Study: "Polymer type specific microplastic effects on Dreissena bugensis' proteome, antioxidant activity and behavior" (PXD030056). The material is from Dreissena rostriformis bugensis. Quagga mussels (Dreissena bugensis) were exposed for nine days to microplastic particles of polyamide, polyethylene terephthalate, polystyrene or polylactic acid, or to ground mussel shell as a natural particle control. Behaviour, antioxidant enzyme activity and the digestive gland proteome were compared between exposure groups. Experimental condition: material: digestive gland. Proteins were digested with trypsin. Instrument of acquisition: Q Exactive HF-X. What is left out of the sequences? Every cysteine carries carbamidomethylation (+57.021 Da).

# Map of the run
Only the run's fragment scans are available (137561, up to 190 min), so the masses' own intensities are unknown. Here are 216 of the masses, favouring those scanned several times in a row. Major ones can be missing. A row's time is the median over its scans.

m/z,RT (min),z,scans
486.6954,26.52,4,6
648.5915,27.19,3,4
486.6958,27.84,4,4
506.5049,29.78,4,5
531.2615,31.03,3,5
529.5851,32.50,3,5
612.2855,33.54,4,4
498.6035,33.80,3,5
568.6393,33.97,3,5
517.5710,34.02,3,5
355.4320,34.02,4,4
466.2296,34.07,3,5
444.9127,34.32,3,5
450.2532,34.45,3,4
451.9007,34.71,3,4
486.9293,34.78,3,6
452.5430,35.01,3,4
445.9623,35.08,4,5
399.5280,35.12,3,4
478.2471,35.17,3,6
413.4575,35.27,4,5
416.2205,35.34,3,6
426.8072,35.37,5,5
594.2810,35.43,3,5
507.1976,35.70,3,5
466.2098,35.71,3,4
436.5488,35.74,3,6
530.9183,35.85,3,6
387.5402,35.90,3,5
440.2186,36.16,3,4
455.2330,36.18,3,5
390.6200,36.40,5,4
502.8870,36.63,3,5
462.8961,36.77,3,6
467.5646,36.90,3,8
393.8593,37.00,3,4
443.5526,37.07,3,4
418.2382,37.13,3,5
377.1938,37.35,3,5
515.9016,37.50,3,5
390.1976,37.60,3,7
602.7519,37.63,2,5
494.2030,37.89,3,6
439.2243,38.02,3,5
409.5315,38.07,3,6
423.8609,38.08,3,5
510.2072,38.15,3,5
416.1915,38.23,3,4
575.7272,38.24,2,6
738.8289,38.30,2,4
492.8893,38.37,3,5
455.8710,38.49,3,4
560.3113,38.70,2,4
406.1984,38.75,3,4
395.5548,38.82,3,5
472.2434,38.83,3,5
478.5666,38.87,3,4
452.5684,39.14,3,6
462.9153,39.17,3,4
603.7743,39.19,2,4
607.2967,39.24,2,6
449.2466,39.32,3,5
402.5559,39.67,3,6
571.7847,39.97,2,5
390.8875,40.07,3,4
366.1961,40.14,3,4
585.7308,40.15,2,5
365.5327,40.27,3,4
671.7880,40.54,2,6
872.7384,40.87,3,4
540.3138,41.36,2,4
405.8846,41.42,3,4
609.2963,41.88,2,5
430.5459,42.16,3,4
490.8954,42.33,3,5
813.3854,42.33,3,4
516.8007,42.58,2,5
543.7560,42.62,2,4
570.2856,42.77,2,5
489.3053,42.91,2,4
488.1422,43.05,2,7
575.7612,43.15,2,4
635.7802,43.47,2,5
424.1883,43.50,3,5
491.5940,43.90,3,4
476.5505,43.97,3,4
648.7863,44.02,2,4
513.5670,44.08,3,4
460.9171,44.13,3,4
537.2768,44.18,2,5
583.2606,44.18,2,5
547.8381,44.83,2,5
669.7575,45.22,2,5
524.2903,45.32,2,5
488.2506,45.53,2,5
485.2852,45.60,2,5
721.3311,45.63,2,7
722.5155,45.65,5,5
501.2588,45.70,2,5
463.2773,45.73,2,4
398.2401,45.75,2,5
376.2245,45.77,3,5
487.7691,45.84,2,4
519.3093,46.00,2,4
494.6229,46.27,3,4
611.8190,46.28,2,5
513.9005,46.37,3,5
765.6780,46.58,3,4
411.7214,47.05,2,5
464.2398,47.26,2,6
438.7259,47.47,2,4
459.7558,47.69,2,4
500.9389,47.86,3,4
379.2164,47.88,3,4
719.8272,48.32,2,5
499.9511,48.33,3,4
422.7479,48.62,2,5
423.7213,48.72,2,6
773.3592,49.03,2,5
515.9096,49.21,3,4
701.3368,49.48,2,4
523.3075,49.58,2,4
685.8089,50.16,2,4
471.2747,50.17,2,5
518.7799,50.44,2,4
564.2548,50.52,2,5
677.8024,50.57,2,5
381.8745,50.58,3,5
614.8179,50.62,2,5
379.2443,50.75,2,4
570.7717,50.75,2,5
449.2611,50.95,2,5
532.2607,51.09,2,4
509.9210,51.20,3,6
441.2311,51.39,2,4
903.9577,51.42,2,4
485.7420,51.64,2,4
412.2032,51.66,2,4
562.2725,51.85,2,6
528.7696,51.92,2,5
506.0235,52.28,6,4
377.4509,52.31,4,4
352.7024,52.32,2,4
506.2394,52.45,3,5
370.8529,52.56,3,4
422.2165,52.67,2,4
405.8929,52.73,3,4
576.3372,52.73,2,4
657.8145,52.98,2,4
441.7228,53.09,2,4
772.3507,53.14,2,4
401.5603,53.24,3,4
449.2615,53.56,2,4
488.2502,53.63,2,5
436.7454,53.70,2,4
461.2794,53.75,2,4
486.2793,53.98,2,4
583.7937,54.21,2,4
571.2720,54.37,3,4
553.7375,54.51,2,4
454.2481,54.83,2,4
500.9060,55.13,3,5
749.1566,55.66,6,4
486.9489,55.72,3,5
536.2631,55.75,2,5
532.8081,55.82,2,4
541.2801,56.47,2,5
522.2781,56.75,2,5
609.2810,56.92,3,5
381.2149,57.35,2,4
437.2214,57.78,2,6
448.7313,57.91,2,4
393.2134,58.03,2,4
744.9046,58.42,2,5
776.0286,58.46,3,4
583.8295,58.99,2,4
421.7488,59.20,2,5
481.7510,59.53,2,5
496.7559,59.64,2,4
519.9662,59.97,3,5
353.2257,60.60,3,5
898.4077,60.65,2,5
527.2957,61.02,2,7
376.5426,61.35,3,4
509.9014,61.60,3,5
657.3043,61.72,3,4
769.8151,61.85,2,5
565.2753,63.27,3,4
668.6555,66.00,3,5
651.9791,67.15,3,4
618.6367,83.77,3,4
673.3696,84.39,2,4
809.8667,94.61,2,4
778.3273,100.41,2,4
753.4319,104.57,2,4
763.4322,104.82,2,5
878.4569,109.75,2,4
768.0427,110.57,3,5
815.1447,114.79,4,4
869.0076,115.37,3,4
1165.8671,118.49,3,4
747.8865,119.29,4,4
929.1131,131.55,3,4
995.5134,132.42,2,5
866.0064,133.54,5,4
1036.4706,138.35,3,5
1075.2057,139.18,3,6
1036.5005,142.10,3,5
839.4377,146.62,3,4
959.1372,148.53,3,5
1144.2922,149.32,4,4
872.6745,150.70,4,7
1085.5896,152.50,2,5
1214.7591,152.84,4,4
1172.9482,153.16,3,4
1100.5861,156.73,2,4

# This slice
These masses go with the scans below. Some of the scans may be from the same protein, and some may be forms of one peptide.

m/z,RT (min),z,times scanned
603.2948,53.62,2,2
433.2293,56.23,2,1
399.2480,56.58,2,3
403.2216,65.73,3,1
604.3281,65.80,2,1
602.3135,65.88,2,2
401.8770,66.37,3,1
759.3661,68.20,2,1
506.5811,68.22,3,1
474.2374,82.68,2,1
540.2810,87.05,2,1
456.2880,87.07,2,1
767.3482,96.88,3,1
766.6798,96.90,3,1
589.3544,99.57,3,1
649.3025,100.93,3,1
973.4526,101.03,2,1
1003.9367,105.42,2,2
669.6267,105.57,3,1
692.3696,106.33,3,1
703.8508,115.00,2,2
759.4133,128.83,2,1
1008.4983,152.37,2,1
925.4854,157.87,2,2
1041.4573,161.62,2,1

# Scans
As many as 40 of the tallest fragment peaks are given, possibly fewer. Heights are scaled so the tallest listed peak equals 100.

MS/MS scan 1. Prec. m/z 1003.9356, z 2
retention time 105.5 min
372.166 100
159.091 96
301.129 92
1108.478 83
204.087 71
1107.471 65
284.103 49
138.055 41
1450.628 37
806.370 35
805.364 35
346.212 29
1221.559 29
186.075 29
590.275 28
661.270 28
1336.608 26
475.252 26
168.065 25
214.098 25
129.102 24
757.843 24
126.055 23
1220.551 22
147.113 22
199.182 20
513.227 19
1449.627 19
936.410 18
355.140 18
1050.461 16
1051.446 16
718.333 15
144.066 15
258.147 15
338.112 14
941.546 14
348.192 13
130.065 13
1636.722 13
Best match: WNAWNDLGNMSQDEAQK, 99%
Fragment matches: [(147.11, "y1"), (346.21, "y3"), (475.25, "y4"), (590.28, "y5"), (718.33, "y6"), (805.36, "y7"), (936.41, "y8"), (1050.46, "y9"), (1107.47, "y10"), (1220.55, "y11"), (1449.63, "y13"), (301.13, "b2"), (372.17, "b3"), (129.10, "y1-H2O"), (258.15, "y2-NH3"), (284.10, "b2-NH3"), (355.14, "b3-NH3"), (159.09, "imm. W"), (806.37, "y7 13C"), (1108.48, "y10 13C"), (1221.56, "y11 13C")]

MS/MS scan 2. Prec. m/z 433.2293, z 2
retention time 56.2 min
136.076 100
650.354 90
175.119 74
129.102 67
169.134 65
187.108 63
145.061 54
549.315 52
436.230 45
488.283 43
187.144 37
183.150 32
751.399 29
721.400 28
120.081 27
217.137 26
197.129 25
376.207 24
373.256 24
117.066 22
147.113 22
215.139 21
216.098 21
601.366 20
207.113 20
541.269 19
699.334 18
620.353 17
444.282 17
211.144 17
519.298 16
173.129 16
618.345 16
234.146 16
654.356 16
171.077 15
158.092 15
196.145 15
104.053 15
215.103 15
Best match: SGATLNFR, 99%
Fragment matches: [(175.12, "y1"), (436.23, "y3"), (549.32, "y4"), (721.40, "y6"), (145.06, "b2"), (216.10, "b3"), (158.09, "y1-NH3"), (117.07, "a2"), (120.08, "imm. F")]

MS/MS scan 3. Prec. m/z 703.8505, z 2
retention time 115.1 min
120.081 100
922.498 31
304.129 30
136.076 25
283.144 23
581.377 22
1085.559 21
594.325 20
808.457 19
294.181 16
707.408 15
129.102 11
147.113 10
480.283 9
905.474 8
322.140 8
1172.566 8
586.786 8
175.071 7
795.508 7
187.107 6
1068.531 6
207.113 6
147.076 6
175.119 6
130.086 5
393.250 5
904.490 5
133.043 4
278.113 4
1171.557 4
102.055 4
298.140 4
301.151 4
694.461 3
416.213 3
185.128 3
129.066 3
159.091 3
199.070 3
Best match: SSFYNTINSVFK, 99%
Fragment matches: [(147.11, "y1"), (294.18, "y2"), (393.25, "y3"), (480.28, "y4"), (594.33, "y5"), (707.41, "y6"), (808.46, "y7"), (922.50, "y8"), (1085.56, "y9"), (175.07, "b2"), (322.14, "b3"), (129.10, "y1-H2O"), (130.09, "y1-NH3"), (904.49, "y8-H2O"), (905.47, "y8-NH3"), (1068.53, "y9-NH3"), (304.13, "b3-H2O"), (147.08, "a2"), (187.11, "int SV"), (278.11, "int YN"), (301.15, "int NSV"), (416.21, "int TINS"), (120.08, "imm. F"), (136.08, "imm. Y")]

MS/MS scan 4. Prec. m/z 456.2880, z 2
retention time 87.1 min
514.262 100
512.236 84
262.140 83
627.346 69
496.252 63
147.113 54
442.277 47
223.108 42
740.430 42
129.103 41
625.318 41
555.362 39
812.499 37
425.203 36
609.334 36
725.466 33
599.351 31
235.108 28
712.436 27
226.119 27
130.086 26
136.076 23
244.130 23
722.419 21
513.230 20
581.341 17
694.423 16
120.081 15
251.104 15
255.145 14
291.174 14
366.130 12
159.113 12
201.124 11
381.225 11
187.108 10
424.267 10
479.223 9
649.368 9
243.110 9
Best match: VSGLLGLPR, 50%; or VSGILGLPR, 50%
Leucine and isoleucine cannot be told apart here.
Fragment matches for the leading candidate: [(442.28, "y4"), (555.36, "y5"), (725.47, "y7"), (812.50, "y8"), (187.11, "b2"), (244.13, "b3"), (255.15, "y2-NH3"), (424.27, "y4-H2O"), (226.12, "b3-H2O"), (159.11, "a2")]

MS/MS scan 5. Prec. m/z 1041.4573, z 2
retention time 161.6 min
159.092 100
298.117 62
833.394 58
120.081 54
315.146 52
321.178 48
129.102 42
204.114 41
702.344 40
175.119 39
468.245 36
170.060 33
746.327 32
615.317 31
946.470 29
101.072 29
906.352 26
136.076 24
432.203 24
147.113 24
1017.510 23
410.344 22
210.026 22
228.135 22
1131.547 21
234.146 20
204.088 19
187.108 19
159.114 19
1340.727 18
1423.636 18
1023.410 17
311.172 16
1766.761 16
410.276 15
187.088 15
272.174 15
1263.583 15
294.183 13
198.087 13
Best match: WQSQECMNAIMSFFSSK selected as M+1, 99%
Fragment matches: [(147.11, "y1"), (234.15, "y2"), (321.18, "y3"), (468.25, "y4"), (615.32, "y5"), (702.34, "y6"), (833.39, "y7"), (946.47, "y8"), (1017.51, "y9"), (1131.55, "y10"), (1766.76, "y15"), (315.15, "b2"), (129.10, "y1-H2O"), (298.12, "b2-NH3"), (101.07, "imm. Q"), (120.08, "imm. F"), (159.09, "imm. W")]

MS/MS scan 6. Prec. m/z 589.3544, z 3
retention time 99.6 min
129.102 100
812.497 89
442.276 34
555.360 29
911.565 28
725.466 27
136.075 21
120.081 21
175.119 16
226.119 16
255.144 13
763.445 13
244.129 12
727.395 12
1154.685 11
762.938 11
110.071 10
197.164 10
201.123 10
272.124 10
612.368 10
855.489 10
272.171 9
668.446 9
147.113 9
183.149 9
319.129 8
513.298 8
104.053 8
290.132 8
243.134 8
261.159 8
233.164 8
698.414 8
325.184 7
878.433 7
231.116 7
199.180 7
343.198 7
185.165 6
Best match: KIEAAVDKVSGLLGLPR, 99%
Fragment matches: [(175.12, "y1"), (272.17, "y2"), (442.28, "y4"), (555.36, "y5"), (668.45, "y6"), (725.47, "y7"), (812.50, "y8"), (911.57, "y9"), (1154.69, "y11"), (698.41, "y14(2+)"), (762.94, "y15(2+)"), (513.30, "b5"), (612.37, "b6"), (727.40, "b7"), (855.49, "b8"), (255.14, "y2-NH3"), (243.13, "int IE"), (244.13, "int DK"), (272.12, "int EAA"), (343.20, "int VDK"), (763.45, "y15(2+) 13C")]

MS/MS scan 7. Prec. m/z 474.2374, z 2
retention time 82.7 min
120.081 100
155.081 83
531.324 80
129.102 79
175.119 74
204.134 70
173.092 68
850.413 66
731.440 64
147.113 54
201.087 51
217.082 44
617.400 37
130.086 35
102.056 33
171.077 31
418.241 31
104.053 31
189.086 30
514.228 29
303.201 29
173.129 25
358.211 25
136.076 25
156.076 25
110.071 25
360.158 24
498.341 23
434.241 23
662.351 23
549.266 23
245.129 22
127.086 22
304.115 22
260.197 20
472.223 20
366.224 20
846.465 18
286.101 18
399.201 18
Best match: PGMLDMVGK, 99%
Fragment matches: [(147.11, "y1"), (204.13, "y2"), (303.20, "y3"), (434.24, "y4"), (549.27, "y5"), (662.35, "y6"), (850.41, "y8"), (155.08, "b2"), (399.20, "b4"), (514.23, "b5"), (129.10, "y1-H2O"), (130.09, "y1-NH3"), (127.09, "a2"), (360.16, "int MLD"), (104.05, "imm. M")]

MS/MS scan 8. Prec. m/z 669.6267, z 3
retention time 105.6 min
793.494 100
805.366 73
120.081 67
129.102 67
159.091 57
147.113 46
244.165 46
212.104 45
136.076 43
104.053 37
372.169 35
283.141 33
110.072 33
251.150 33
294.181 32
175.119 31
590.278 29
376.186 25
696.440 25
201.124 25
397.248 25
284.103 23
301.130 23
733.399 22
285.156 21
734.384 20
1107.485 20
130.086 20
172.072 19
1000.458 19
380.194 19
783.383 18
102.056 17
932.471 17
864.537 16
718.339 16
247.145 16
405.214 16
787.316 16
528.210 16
The same neutral mass as scan 1, at another charge and at about the same time. Recurring here: that scan's b2, b3, y1, y5, y6, y7 and y10.
Best match: WNAWNDLGNMSQDEAQK, 99%
Fragment matches: [(147.11, "y1"), (590.28, "y5"), (718.34, "y6"), (805.37, "y7"), (1107.49, "y10"), (301.13, "b2"), (372.17, "b3"), (787.32, "b6"), (129.10, "y1-H2O"), (130.09, "y1-NH3"), (284.10, "b2-NH3"), (285.16, "int LGN"), (102.06, "imm. E"), (104.05, "imm. M"), (159.09, "imm. W")]

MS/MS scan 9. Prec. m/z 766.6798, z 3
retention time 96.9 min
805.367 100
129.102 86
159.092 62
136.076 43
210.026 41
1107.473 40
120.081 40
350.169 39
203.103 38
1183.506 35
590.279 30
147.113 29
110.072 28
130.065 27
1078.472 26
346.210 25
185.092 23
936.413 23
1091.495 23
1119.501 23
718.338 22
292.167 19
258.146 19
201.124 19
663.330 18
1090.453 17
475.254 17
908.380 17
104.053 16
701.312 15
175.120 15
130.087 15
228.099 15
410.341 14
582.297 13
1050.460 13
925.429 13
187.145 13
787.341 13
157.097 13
Relative to scan 8, the neutral mass is about 291.16 Da heavier. The peaks in common include scan 8's y1, y5, y6, y7 and y10. Shifted by that mass: that scan's b3 to 663.33 (b5 here), b6 to 1078.47 (b8 here).
Best match: YKWNAWNDLGNMSQDEAQK, 99%
Fragment matches: [(147.11, "y1"), (346.21, "y3"), (475.25, "y4"), (590.28, "y5"), (718.34, "y6"), (805.37, "y7"), (936.41, "y8"), (1050.46, "y9"), (1107.47, "y10"), (292.17, "b2"), (663.33, "b5"), (1078.47, "b8"), (129.10, "y1-H2O"), (130.09, "y1-NH3"), (258.15, "y2-NH3"), (701.31, "y6-NH3"), (1090.45, "y10-NH3"), (104.05, "imm. M"), (136.08, "imm. Y"), (159.09, "imm. W")]

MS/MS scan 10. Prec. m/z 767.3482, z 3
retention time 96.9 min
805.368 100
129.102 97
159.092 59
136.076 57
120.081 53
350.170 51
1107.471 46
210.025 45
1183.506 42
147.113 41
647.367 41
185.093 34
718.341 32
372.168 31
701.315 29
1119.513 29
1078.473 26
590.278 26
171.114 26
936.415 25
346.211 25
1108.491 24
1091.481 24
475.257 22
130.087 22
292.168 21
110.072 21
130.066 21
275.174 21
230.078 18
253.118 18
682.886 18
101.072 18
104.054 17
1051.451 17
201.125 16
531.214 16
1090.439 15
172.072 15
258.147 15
Best match: YKWNAWNDLGNMSQDEAQK selected as M+2, 99%
Fragment matches: [(147.11, "y1"), (275.17, "y2"), (346.21, "y3"), (475.26, "y4"), (590.28, "y5"), (718.34, "y6"), (805.37, "y7"), (936.42, "y8"), (1107.47, "y10"), (292.17, "b2"), (1078.47, "b8"), (129.10, "y1-H2O"), (130.09, "y1-NH3"), (258.15, "y2-NH3"), (701.32, "y6-NH3"), (1090.44, "y10-NH3"), (171.11, "int LG"), (172.07, "int GN"), (230.08, "int ND"), (372.17, "int WNA"), (101.07, "imm. Q"), (104.05, "imm. M"), (136.08, "imm. Y"), (159.09, "imm. W")]

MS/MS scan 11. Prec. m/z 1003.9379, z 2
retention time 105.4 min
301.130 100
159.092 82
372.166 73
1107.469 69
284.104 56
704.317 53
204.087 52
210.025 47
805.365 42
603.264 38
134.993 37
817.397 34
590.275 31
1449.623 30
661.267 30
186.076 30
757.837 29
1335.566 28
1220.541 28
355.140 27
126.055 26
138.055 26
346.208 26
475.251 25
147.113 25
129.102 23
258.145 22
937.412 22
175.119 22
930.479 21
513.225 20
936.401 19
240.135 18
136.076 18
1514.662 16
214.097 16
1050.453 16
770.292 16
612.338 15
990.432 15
The same neutral mass as scan 8, in a different charge state and at about the same time. The peaks in common include that scan's b2, b3, y1, y5, y7 and y10.
Best match: WNAWNDLGNMSQDEAQK, 99%
Fragment matches: [(147.11, "y1"), (346.21, "y3"), (475.25, "y4"), (590.28, "y5"), (805.37, "y7"), (936.40, "y8"), (1050.45, "y9"), (1107.47, "y10"), (1220.54, "y11"), (1335.57, "y12"), (1449.62, "y13"), (301.13, "b2"), (372.17, "b3"), (129.10, "y1-H2O"), (258.15, "y2-NH3"), (284.10, "b2-NH3"), (355.14, "b3-NH3"), (770.29, "b6-NH3"), (159.09, "imm. W"), (937.41, "y8 13C")]

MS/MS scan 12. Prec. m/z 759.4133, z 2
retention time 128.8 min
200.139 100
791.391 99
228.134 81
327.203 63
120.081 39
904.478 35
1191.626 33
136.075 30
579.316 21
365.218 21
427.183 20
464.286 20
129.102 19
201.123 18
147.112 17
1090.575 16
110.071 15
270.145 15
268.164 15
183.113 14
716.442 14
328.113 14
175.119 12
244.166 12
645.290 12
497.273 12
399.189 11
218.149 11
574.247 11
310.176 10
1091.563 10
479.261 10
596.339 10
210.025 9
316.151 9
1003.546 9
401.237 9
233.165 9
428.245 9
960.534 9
Best match: NLVTSVIPDDVFAK, 99%
Fragment matches: [(147.11, "y1"), (218.15, "y2"), (365.22, "y3"), (464.29, "y4"), (579.32, "y5"), (791.39, "y7"), (904.48, "y8"), (1003.55, "y9"), (1090.58, "y10"), (1191.63, "y11"), (228.13, "b2"), (327.20, "b3"), (428.25, "b4"), (129.10, "y1-H2O"), (201.12, "y2-NH3"), (310.18, "b3-NH3"), (497.27, "b5-H2O"), (596.34, "b6-H2O"), (200.14, "a2"), (328.11, "int PDD"), (401.24, "int LVTS"), (427.18, "int PDDV"), (574.25, "int PDDVF"), (645.29, "int PDDVFA"), (120.08, "imm. F")]

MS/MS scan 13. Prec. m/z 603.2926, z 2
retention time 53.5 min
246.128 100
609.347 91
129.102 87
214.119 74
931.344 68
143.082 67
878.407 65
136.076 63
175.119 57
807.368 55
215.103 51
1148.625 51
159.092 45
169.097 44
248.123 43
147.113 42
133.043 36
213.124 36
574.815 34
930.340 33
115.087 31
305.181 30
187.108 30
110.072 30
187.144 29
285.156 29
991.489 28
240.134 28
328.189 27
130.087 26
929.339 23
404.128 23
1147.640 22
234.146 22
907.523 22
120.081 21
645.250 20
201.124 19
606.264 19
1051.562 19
Best match: VDLACQDVASK, 99%
Fragment matches: [(147.11, "y1"), (234.15, "y2"), (305.18, "y3"), (807.37, "y7"), (878.41, "y8"), (991.49, "y9"), (215.10, "b2"), (328.19, "b3"), (129.10, "y1-H2O"), (130.09, "y1-NH3"), (187.11, "a2"), (404.13, "int CQD"), (133.04, "imm. C(cam)")]

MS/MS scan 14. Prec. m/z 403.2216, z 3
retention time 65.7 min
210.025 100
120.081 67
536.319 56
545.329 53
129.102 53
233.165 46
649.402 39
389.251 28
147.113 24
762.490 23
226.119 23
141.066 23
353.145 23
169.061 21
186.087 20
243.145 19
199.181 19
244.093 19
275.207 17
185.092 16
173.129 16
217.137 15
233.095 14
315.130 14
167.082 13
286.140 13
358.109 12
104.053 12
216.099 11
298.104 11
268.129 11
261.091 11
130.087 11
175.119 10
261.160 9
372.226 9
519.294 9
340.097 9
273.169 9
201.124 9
Best match: ANEMLLFNKK, 99%
Fragment matches: [(147.11, "y1"), (275.21, "y2"), (389.25, "y3"), (536.32, "y4"), (649.40, "y5"), (762.49, "y6"), (186.09, "b2"), (315.13, "b3"), (129.10, "y1-H2O"), (130.09, "y1-NH3"), (372.23, "y3-NH3"), (519.29, "y4-NH3"), (169.06, "b2-NH3"), (298.10, "b3-NH3"), (104.05, "imm. M"), (120.08, "imm. F")]

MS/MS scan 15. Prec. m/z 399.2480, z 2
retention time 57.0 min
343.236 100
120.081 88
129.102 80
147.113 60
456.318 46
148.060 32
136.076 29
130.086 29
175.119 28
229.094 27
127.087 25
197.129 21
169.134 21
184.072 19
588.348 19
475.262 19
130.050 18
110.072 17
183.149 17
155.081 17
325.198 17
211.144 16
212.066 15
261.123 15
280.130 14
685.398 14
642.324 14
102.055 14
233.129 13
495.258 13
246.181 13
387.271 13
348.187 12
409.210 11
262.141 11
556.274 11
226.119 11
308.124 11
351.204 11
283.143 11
Best match: NNILPVK, 99%
Fragment matches: [(147.11, "y1"), (246.18, "y2"), (343.24, "y3"), (456.32, "y4"), (229.09, "b2"), (129.10, "y1-H2O"), (130.09, "y1-NH3"), (212.07, "b2-NH3")]

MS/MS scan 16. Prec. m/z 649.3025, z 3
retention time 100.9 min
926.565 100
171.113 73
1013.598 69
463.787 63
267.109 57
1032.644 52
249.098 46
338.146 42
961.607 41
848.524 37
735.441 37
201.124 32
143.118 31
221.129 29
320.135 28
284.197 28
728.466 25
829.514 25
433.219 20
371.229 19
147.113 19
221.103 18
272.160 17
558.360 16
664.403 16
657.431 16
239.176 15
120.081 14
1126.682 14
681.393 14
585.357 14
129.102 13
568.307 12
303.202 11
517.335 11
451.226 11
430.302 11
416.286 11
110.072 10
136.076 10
Best match: TFSMNEGVIYCVNHFK, 60%; or another sequence or form, 40%
Fragment matches: [(147.11, "y1"), (129.10, "y1-H2O"), (221.13, "a2"), (110.07, "imm. H"), (120.08, "imm. F"), (136.08, "imm. Y")]
Probably co-isolated: VAISPTAVQALVK (2+), giving b2 171.11, b3 284.20, b4 371.23, y4 430.30, y5 558.36, y6 657.43, y7 728.47, y8 829.51, y9 926.57, y10 1013.60, y11 1126.68

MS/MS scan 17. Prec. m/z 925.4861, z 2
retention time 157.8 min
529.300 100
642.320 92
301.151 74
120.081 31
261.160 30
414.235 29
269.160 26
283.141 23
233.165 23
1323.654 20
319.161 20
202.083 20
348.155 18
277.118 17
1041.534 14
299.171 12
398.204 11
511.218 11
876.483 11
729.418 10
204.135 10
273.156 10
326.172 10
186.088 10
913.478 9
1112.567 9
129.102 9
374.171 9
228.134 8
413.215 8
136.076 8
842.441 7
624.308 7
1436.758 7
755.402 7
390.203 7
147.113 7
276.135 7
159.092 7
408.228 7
Best match: NALNIQM[+15.9949]YEELIAALK, 90%
Fragment matches: [(147.11, "y1"), (186.09, "b2"), (299.17, "b3"), (413.22, "b4"), (129.10, "y1-H2O"), (136.08, "imm. Y")]

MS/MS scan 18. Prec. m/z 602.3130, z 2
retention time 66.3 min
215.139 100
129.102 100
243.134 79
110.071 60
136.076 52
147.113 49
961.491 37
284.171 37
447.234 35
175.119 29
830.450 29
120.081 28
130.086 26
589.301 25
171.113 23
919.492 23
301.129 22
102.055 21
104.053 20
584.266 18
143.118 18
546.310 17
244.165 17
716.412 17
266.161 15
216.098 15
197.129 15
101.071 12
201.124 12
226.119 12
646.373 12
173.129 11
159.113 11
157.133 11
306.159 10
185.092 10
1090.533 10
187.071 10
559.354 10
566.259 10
Best match: LEMNGLVYHK, 99%
Fragment matches: [(147.11, "y1"), (284.17, "y2"), (447.23, "y3"), (716.41, "y6"), (830.45, "y7"), (961.49, "y8"), (1090.53, "y9"), (243.13, "b2"), (129.10, "y1-H2O"), (130.09, "y1-NH3"), (266.16, "y2-H2O"), (215.14, "a2"), (143.12, "int GL-CO"), (171.11, "int GL"), (301.13, "int YH"), (102.06, "imm. E"), (104.05, "imm. M"), (110.07, "imm. H"), (136.08, "imm. Y")]

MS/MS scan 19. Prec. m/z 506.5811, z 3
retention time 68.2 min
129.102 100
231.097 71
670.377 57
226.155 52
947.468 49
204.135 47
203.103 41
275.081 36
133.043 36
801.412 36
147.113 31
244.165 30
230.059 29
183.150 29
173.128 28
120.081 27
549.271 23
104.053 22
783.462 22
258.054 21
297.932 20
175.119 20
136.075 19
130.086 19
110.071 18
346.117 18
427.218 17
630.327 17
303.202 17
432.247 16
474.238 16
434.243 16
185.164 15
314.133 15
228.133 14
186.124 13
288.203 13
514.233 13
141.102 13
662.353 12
Relative to scan 7, this peptide measures about 570.26 Da heavier. The peaks in common include that scan's y1, y2, y3, y4, y5 and y6.
Best match: CNAPKPGMLDMVGK, 99%
Fragment matches: [(147.11, "y1"), (204.14, "y2"), (303.20, "y3"), (434.24, "y4"), (549.27, "y5"), (662.35, "y6"), (947.47, "y9"), (474.24, "y9(2+)"), (275.08, "b2"), (346.12, "b3"), (129.10, "y1-H2O"), (130.09, "y1-NH3"), (186.12, "y2-H2O"), (258.05, "b2-NH3"), (133.04, "a1"), (514.23, "int PGMLD"), (104.05, "imm. M")]

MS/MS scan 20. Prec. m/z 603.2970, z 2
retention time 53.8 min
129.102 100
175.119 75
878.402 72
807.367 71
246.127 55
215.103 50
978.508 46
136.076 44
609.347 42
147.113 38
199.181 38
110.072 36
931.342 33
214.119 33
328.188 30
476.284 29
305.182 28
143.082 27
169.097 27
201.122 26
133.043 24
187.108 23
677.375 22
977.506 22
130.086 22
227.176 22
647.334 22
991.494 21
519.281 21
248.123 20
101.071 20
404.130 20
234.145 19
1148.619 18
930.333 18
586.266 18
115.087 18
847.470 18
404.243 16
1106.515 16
Same precursor as scan 13 and at about the same time. Shared peaks include that scan's b2, b3, y1, y2, y3, y7, y8 and y9.
Best match: VDLACQDVASK, 99%
Fragment matches: [(147.11, "y1"), (234.15, "y2"), (305.18, "y3"), (519.28, "y5"), (647.33, "y6"), (807.37, "y7"), (878.40, "y8"), (991.49, "y9"), (1106.52, "y10"), (215.10, "b2"), (328.19, "b3"), (129.10, "y1-H2O"), (130.09, "y1-NH3"), (187.11, "a2"), (101.07, "imm. Q"), (133.04, "imm. C(cam)")]

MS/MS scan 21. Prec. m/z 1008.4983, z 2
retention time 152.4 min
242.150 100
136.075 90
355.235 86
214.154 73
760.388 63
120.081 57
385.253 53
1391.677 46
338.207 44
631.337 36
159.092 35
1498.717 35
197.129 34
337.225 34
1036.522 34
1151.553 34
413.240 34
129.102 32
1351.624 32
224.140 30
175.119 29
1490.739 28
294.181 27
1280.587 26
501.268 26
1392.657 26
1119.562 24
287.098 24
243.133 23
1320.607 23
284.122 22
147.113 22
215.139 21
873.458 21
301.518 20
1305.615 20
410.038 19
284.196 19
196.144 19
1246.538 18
Best match: unidentified

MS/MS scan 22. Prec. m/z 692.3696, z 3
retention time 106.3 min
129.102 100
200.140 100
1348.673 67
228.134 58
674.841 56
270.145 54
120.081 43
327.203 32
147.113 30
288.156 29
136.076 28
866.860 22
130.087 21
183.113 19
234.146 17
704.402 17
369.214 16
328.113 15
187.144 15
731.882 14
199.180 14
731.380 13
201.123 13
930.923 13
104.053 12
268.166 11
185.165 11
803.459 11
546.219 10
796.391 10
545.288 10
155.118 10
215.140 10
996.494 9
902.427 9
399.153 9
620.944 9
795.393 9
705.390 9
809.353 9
Compared with scan 12, this peptide measures about 557.27 Da heavier. The peaks in common include scan 12's b2, b3 and y1. Shifted by that mass: scan 12's y7 to 1348.67 (y12 here).
Best match: NLVTSVIPDDVFAKETQAK, 90%
Fragment matches: [(147.11, "y1"), (1348.67, "y12"), (674.84, "y12(2+)"), (731.38, "y13(2+)"), (228.13, "b2"), (327.20, "b3"), (129.10, "y1-H2O"), (130.09, "y1-NH3"), (201.12, "y2-NH3"), (200.14, "a2"), (270.15, "int VTS-H2O"), (288.16, "int VTS"), (328.11, "int PDD"), (120.08, "imm. F"), (731.88, "y13(2+) 13C")]

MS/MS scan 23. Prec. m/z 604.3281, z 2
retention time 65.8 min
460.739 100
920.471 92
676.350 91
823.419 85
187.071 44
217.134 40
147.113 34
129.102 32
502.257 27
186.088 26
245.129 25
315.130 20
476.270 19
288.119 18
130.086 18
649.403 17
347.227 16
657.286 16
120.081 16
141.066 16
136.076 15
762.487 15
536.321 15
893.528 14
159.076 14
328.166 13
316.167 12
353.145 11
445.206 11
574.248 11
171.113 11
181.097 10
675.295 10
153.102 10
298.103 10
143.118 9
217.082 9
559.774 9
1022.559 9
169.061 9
Same neutral mass as scan 14, in a different charge state and at about the same time. Shared peaks include that scan's b2, b3, y1, y4, y5 and y6.
Best match: ANEMLLFNKK, 99%
Fragment matches: [(147.11, "y1"), (536.32, "y4"), (649.40, "y5"), (762.49, "y6"), (893.53, "y7"), (186.09, "b2"), (315.13, "b3"), (129.10, "y1-H2O"), (130.09, "y1-NH3"), (169.06, "b2-NH3"), (298.10, "b3-NH3"), (120.08, "imm. F")]
Probably co-isolated: ADTPFAEETVK (2+), giving b2 187.07, b3 288.12, y3 347.23, y4 476.27, y6 676.35, y7 823.42, y8 920.47

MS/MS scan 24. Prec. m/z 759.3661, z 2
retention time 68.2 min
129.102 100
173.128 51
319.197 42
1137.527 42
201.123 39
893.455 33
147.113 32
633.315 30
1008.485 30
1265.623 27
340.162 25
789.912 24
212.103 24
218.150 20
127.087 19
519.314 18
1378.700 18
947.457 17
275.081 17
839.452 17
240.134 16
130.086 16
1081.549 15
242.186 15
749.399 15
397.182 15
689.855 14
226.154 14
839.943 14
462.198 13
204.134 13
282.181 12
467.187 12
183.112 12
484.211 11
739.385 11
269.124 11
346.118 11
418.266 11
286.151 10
Same neutral mass as scan 19, in a different charge state and at about the same time. Shared peaks include that scan's b2, b3, y1 and y2.
Best match: CNAPKPGMLDMVGK, 90%
Fragment matches: [(147.11, "y1"), (204.13, "y2"), (275.08, "b2"), (346.12, "b3"), (129.10, "y1-H2O"), (130.09, "y1-NH3")]

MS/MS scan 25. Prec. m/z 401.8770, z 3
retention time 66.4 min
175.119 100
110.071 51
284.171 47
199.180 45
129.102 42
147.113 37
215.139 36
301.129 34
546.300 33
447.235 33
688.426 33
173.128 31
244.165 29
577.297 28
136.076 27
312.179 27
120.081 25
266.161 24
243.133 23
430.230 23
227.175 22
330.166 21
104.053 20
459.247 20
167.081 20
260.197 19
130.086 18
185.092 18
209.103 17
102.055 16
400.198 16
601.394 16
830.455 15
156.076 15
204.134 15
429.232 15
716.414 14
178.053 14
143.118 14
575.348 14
The same neutral mass as scan 18, in a different charge state and at about the same time. Shared peaks include scan 18's b2, y1, y2, y3, y6 and y7.
Best match: LEMNGLVYHK, 99%
Fragment matches: [(147.11, "y1"), (284.17, "y2"), (447.24, "y3"), (546.30, "y4"), (716.41, "y6"), (830.46, "y7"), (243.13, "b2"), (129.10, "y1-H2O"), (130.09, "y1-NH3"), (266.16, "y2-H2O"), (215.14, "a2"), (400.20, "int VYH"), (102.06, "imm. E"), (104.05, "imm. M"), (110.07, "imm. H"), (136.08, "imm. Y")]

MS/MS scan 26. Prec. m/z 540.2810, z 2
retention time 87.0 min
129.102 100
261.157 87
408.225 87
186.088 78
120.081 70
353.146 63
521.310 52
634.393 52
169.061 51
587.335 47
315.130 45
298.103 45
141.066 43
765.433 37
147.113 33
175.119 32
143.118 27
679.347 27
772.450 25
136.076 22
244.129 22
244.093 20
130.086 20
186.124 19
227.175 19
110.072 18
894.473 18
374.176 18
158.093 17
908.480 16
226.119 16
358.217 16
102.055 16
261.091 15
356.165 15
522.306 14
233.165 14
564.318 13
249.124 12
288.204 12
Compared with scan 23, the neutral mass is about 128.09 Da lighter. Recurring here: scan 23's b2, b3 and y1. Moved by the same mass: scan 23's y4 to 408.23 (y3 here), y5 to 521.31 (y4 here), y6 to 634.39 (y5 here), y7 to 765.43 (y6 here).
Best match: ANEMLLFNK, 99%
Fragment matches: [(147.11, "y1"), (261.16, "y2"), (408.23, "y3"), (521.31, "y4"), (634.39, "y5"), (765.43, "y6"), (894.47, "y7"), (186.09, "b2"), (315.13, "b3"), (129.10, "y1-H2O"), (130.09, "y1-NH3"), (244.13, "y2-NH3"), (169.06, "b2-NH3"), (298.10, "b3-NH3"), (158.09, "a2"), (227.18, "int LL"), (244.09, "int NE"), (261.09, "int EM"), (356.17, "int EML-H2O"), (358.22, "int MLL"), (374.18, "int EML"), (102.06, "imm. E"), (120.08, "imm. F")]

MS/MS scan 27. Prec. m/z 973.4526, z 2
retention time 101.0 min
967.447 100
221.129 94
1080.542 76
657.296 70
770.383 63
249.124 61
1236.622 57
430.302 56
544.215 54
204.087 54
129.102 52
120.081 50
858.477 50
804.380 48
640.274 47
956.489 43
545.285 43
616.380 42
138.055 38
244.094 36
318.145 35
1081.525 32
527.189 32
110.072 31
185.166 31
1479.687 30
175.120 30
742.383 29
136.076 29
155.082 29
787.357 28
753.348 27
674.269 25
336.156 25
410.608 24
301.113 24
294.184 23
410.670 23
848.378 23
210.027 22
Best match: TFSMNEGVIYCVNHFK, 99%
Fragment matches: [(294.18, "y2"), (545.29, "y4"), (804.38, "y6"), (967.45, "y7"), (1080.54, "y8"), (1236.62, "y10"), (249.12, "b2"), (336.16, "b3"), (129.10, "y1-H2O"), (787.36, "y6-NH3"), (318.15, "b3-H2O"), (221.13, "a2"), (244.09, "int NE"), (301.11, "int NEG"), (110.07, "imm. H"), (120.08, "imm. F"), (136.08, "imm. Y")]

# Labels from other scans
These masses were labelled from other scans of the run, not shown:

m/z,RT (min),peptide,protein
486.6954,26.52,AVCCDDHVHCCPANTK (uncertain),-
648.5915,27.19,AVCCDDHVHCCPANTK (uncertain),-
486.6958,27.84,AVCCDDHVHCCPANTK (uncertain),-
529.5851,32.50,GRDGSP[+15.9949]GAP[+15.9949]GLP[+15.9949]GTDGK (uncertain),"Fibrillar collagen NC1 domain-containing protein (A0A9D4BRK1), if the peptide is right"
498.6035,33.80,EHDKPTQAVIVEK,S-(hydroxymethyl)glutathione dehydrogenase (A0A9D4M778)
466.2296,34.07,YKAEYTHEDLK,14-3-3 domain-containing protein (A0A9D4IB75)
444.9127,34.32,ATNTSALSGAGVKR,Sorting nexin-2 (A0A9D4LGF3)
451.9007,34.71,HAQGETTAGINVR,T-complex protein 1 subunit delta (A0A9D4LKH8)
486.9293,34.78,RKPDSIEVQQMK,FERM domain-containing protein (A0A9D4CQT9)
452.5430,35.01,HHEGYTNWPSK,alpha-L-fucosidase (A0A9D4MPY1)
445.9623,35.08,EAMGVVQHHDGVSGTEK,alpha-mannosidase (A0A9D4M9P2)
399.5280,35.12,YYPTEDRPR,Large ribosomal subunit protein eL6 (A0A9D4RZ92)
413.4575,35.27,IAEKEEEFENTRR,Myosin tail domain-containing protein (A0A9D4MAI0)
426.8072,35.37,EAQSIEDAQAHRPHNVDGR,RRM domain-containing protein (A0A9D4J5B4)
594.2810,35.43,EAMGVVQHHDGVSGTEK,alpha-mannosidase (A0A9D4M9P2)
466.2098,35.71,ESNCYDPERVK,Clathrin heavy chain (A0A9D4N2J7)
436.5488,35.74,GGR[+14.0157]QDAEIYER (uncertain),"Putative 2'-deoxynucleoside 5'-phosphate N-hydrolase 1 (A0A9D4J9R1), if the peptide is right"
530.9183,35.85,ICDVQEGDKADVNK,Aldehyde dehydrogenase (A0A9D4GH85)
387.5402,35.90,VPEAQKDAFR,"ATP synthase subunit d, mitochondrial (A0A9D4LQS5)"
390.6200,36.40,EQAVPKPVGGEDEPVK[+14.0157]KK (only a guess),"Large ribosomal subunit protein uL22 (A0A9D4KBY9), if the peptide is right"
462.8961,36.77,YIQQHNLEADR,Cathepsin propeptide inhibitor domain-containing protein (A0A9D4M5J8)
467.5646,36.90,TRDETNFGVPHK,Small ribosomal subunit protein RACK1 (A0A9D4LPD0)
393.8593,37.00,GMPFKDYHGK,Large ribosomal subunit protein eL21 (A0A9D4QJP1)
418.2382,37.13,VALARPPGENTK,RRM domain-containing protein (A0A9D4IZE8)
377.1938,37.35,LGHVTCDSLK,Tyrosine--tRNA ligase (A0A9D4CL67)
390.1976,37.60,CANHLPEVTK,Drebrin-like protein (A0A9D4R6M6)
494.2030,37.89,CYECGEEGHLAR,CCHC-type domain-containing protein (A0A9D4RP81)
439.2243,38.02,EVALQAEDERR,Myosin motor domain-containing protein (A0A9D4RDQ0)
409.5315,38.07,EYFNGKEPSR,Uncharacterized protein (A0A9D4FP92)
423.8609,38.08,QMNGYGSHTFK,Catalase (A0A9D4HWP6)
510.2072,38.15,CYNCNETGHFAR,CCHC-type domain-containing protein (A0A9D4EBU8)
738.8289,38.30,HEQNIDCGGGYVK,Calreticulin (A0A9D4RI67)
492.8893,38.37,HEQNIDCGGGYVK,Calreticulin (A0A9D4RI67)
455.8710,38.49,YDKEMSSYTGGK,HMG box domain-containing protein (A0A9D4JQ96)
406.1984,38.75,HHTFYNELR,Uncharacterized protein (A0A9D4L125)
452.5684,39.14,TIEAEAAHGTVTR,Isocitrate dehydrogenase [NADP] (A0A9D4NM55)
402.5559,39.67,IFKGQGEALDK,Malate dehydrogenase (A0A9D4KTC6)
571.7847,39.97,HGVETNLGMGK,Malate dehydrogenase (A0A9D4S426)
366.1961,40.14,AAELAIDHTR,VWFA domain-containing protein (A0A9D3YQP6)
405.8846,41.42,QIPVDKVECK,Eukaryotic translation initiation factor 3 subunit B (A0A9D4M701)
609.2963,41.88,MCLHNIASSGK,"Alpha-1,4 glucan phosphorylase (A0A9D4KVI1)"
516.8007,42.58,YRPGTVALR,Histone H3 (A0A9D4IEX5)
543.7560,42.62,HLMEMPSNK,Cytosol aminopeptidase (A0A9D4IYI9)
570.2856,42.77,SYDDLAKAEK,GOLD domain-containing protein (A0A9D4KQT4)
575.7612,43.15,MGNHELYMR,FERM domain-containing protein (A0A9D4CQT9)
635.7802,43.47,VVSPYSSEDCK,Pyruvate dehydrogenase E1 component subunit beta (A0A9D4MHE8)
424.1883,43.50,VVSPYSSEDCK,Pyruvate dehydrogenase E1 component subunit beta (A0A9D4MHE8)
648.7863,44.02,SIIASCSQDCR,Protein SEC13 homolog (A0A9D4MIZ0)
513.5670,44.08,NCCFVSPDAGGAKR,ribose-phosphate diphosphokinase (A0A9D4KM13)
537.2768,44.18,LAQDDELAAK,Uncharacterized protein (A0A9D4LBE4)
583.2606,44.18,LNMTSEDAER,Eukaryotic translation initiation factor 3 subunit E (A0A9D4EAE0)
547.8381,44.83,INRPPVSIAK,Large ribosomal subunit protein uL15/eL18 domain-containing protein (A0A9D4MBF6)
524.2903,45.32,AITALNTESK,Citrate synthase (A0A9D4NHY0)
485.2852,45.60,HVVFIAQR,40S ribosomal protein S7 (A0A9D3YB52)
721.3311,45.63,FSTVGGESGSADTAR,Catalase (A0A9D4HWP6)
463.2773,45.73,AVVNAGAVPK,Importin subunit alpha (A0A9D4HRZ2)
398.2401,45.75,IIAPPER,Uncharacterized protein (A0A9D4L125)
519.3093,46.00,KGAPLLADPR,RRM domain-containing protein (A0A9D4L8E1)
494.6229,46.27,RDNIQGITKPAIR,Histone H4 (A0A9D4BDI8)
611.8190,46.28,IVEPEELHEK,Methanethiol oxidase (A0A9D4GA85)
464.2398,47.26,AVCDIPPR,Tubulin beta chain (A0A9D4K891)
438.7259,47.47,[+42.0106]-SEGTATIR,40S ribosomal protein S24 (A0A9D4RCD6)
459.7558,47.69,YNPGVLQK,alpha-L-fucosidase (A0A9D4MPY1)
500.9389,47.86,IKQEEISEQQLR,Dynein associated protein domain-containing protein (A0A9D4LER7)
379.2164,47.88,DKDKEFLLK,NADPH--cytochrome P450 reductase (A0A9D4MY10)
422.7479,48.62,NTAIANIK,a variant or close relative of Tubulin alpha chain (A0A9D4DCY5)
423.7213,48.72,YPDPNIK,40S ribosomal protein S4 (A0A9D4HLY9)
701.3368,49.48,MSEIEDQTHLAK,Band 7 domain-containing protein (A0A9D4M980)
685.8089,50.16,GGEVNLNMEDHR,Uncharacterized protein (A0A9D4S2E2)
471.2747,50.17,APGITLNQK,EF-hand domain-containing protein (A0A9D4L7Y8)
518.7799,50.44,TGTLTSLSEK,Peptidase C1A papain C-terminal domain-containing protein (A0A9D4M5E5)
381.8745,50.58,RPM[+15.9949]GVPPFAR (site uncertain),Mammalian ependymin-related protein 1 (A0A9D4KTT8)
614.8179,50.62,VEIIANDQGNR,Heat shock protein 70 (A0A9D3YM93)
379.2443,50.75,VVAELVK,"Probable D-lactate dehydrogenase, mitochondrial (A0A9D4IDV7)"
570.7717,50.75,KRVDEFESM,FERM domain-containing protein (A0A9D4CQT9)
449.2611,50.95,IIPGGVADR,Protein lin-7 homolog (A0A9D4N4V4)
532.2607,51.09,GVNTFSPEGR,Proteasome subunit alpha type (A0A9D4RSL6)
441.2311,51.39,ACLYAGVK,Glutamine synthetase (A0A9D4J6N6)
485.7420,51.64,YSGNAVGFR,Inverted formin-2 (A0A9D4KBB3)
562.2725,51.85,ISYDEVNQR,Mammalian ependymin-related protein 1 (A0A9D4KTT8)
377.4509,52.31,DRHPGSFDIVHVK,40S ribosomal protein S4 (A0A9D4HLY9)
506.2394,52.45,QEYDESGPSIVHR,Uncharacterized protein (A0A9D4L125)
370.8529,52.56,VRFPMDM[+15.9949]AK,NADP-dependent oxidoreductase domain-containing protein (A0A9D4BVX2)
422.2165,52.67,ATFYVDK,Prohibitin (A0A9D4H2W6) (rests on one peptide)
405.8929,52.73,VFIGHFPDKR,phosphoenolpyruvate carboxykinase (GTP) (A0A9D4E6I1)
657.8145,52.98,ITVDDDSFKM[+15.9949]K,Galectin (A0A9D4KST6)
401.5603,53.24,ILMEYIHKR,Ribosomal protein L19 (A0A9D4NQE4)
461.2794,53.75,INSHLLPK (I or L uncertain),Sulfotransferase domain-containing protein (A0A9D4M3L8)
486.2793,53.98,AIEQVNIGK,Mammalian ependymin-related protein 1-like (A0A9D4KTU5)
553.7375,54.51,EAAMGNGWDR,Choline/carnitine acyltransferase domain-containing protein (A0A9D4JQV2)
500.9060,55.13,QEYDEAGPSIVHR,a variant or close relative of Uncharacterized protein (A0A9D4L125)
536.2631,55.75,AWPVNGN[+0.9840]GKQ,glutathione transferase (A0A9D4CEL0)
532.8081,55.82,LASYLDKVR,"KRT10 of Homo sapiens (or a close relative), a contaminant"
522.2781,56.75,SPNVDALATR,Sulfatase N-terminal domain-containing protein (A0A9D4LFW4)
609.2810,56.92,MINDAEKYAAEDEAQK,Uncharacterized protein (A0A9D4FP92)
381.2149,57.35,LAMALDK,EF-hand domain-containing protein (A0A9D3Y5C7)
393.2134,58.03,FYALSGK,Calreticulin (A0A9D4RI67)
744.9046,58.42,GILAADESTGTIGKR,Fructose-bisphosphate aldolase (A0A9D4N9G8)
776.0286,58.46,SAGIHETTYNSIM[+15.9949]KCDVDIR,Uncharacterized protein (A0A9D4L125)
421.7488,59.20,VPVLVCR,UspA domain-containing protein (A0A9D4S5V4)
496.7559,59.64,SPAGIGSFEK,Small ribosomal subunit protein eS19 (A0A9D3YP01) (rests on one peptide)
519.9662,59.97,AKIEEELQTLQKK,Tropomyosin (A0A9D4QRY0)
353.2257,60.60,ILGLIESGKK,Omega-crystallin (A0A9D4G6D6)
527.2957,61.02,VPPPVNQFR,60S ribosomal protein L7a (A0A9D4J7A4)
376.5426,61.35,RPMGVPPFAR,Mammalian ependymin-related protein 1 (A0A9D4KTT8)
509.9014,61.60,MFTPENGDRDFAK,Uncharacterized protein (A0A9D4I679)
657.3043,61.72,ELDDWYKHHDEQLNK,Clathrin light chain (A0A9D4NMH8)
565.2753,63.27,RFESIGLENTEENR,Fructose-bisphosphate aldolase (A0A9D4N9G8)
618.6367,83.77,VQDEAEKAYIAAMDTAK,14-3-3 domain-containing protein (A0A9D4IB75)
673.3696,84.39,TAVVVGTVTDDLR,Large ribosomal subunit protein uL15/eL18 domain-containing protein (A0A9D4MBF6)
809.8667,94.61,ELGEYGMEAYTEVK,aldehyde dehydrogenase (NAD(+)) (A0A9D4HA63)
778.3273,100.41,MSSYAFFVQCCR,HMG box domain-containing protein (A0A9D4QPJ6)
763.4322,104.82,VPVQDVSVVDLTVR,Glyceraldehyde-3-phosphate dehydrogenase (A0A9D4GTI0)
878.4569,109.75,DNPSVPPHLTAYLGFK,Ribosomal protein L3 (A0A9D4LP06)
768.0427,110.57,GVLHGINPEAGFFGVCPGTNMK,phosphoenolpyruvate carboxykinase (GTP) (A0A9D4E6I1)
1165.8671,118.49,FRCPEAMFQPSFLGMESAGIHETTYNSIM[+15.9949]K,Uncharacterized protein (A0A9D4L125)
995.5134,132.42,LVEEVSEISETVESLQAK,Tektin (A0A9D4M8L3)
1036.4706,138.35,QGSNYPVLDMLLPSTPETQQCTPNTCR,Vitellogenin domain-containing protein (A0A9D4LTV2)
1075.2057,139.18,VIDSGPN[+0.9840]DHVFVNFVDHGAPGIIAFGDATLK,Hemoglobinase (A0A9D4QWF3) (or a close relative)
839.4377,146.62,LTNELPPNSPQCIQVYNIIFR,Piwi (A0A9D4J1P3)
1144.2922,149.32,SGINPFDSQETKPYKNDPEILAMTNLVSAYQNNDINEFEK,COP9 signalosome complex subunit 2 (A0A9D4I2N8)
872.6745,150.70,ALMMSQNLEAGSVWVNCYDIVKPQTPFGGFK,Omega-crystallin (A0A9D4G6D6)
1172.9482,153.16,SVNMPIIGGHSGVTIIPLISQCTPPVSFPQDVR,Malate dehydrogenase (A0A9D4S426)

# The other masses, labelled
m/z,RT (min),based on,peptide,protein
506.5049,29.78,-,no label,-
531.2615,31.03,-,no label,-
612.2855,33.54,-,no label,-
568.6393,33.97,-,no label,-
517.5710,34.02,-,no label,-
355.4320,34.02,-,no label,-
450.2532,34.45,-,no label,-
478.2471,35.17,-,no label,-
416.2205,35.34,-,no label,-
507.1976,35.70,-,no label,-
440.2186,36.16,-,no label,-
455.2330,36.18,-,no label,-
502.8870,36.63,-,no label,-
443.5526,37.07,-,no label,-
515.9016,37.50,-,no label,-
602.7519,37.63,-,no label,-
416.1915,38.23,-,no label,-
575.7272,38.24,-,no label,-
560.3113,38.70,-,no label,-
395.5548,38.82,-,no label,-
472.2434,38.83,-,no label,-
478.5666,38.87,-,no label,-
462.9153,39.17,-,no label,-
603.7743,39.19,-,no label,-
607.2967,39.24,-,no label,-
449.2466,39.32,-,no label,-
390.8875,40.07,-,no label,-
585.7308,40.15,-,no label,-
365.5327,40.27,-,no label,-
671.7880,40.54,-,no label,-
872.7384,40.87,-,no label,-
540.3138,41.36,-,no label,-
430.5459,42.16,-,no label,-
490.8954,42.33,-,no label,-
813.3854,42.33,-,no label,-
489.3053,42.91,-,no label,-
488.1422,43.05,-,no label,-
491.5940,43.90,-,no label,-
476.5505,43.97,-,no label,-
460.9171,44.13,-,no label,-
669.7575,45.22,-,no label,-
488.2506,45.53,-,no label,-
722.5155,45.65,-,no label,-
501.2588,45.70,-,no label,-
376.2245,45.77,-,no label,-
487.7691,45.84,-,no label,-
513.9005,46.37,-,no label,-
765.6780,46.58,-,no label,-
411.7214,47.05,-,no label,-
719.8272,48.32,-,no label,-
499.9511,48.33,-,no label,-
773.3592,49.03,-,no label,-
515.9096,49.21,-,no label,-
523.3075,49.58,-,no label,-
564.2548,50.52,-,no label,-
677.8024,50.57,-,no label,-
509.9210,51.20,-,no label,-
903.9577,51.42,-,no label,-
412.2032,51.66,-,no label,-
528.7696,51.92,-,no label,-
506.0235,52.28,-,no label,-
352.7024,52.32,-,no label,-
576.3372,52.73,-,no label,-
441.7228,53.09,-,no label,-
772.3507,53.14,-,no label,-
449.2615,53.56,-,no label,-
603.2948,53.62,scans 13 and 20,VDLACQDVASK,a variant or close relative of TLDc domain-containing protein (A0A9D4C189)
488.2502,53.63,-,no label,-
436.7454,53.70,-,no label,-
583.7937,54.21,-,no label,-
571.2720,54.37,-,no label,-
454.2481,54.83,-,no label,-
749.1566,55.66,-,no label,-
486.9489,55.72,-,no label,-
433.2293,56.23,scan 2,SGATLNFR,TLDc domain-containing protein (A0A9D4C189)
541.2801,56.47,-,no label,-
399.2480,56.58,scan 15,NNILPVK,TLDc domain-containing protein (A0A9D4C189)
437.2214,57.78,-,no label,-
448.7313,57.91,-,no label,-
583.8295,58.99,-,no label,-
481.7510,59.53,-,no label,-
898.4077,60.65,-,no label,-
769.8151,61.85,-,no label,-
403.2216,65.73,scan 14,ANEMLLFNKK,ACB domain-containing protein (A0A9D4IK08)
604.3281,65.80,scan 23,ANEMLLFNKK,ACB domain-containing protein (A0A9D4IK08)
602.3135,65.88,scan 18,LEMNGLVYHK,LIM zinc-binding domain-containing protein (A0A9D4N4R2)
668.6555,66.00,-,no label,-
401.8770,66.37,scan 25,LEMNGLVYHK,LIM zinc-binding domain-containing protein (A0A9D4N4R2)
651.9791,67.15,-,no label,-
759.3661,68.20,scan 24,CNAPKPGMLDMVGK,ACB domain-containing protein (A0A9D4IK08)
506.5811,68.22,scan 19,CNAPKPGMLDMVGK,ACB domain-containing protein (A0A9D4IK08)
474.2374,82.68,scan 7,PGMLDMVGK,ACB domain-containing protein (A0A9D4IK08)
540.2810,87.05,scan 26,ANEMLLFNK,ACB domain-containing protein (A0A9D4IK08)
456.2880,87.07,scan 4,VSGLLGLPR (I or L uncertain),TLDc domain-containing protein (A0A9D4C189)
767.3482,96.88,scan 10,YKWNAWNDLGNMSQDEAQK selected as M+2,ACB domain-containing protein (A0A9D4IK08)
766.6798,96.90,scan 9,YKWNAWNDLGNMSQDEAQK,ACB domain-containing protein (A0A9D4IK08)
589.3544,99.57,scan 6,KIEAAVDKVSGLLGLPR,TLDc domain-containing protein (A0A9D4C189)
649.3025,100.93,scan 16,TFSMNEGVIYCVNHFK (uncertain),"LIM zinc-binding domain-containing protein (A0A9D4N4R2), if the peptide is right"
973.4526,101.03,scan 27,TFSMNEGVIYCVNHFK,LIM zinc-binding domain-containing protein (A0A9D4N4R2)
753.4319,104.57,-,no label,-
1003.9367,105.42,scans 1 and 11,WNAWNDLGNMSQDEAQK,ACB domain-containing protein (A0A9D4IK08)
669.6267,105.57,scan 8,WNAWNDLGNMSQDEAQK,ACB domain-containing protein (A0A9D4IK08)
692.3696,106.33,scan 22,NLVTSVIPDDVFAKETQAK,ACB domain-containing protein (A0A9D4IK08)
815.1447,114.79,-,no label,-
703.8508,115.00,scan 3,SSFYNTINSVFK,TLDc domain-containing protein (A0A9D4C189)
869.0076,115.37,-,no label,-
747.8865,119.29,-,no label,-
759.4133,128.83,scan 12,NLVTSVIPDDVFAK,ACB domain-containing protein (A0A9D4IK08)
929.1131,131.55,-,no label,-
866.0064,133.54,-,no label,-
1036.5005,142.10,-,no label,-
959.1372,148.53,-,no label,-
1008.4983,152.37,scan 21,no label,-
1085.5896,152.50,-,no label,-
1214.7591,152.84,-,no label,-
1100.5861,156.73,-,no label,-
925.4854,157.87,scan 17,NALNIQM[+15.9949]YEELIAALK,ACB domain-containing protein (A0A9D4IK08)
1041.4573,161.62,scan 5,WQSQECMNAIMSFFSSK selected as M+1,ACB domain-containing protein (A0A9D4IK08)

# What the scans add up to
- Scans 1, 5, 7, 8, 9, 10, 11, 12, 14, 17, 19, 22, 23, 24 and 26: 10 peptides of ACB domain-containing protein (DPMN_176864, A0A9D4IK08, Dreissena polymorpha). These scans cover residues 72-104, 155-170, 290-299, 309-327 and 369-385 of its 389 residues.
- Scans 2, 3, 4, 6, 13, 15 and 20: 6 peptides of TLDc domain-containing protein (DPMN_058174, A0A9D4C189, Dreissena polymorpha) or of its close relatives.
- Scans 18, 25 and 27: 2 peptides of LIM zinc-binding domain-containing protein (DPMN_012012, A0A9D4N4R2, Dreissena polymorpha). These scans cover residues 37-46 and 62-77 of its 109 residues. Scan 16 may belong here too.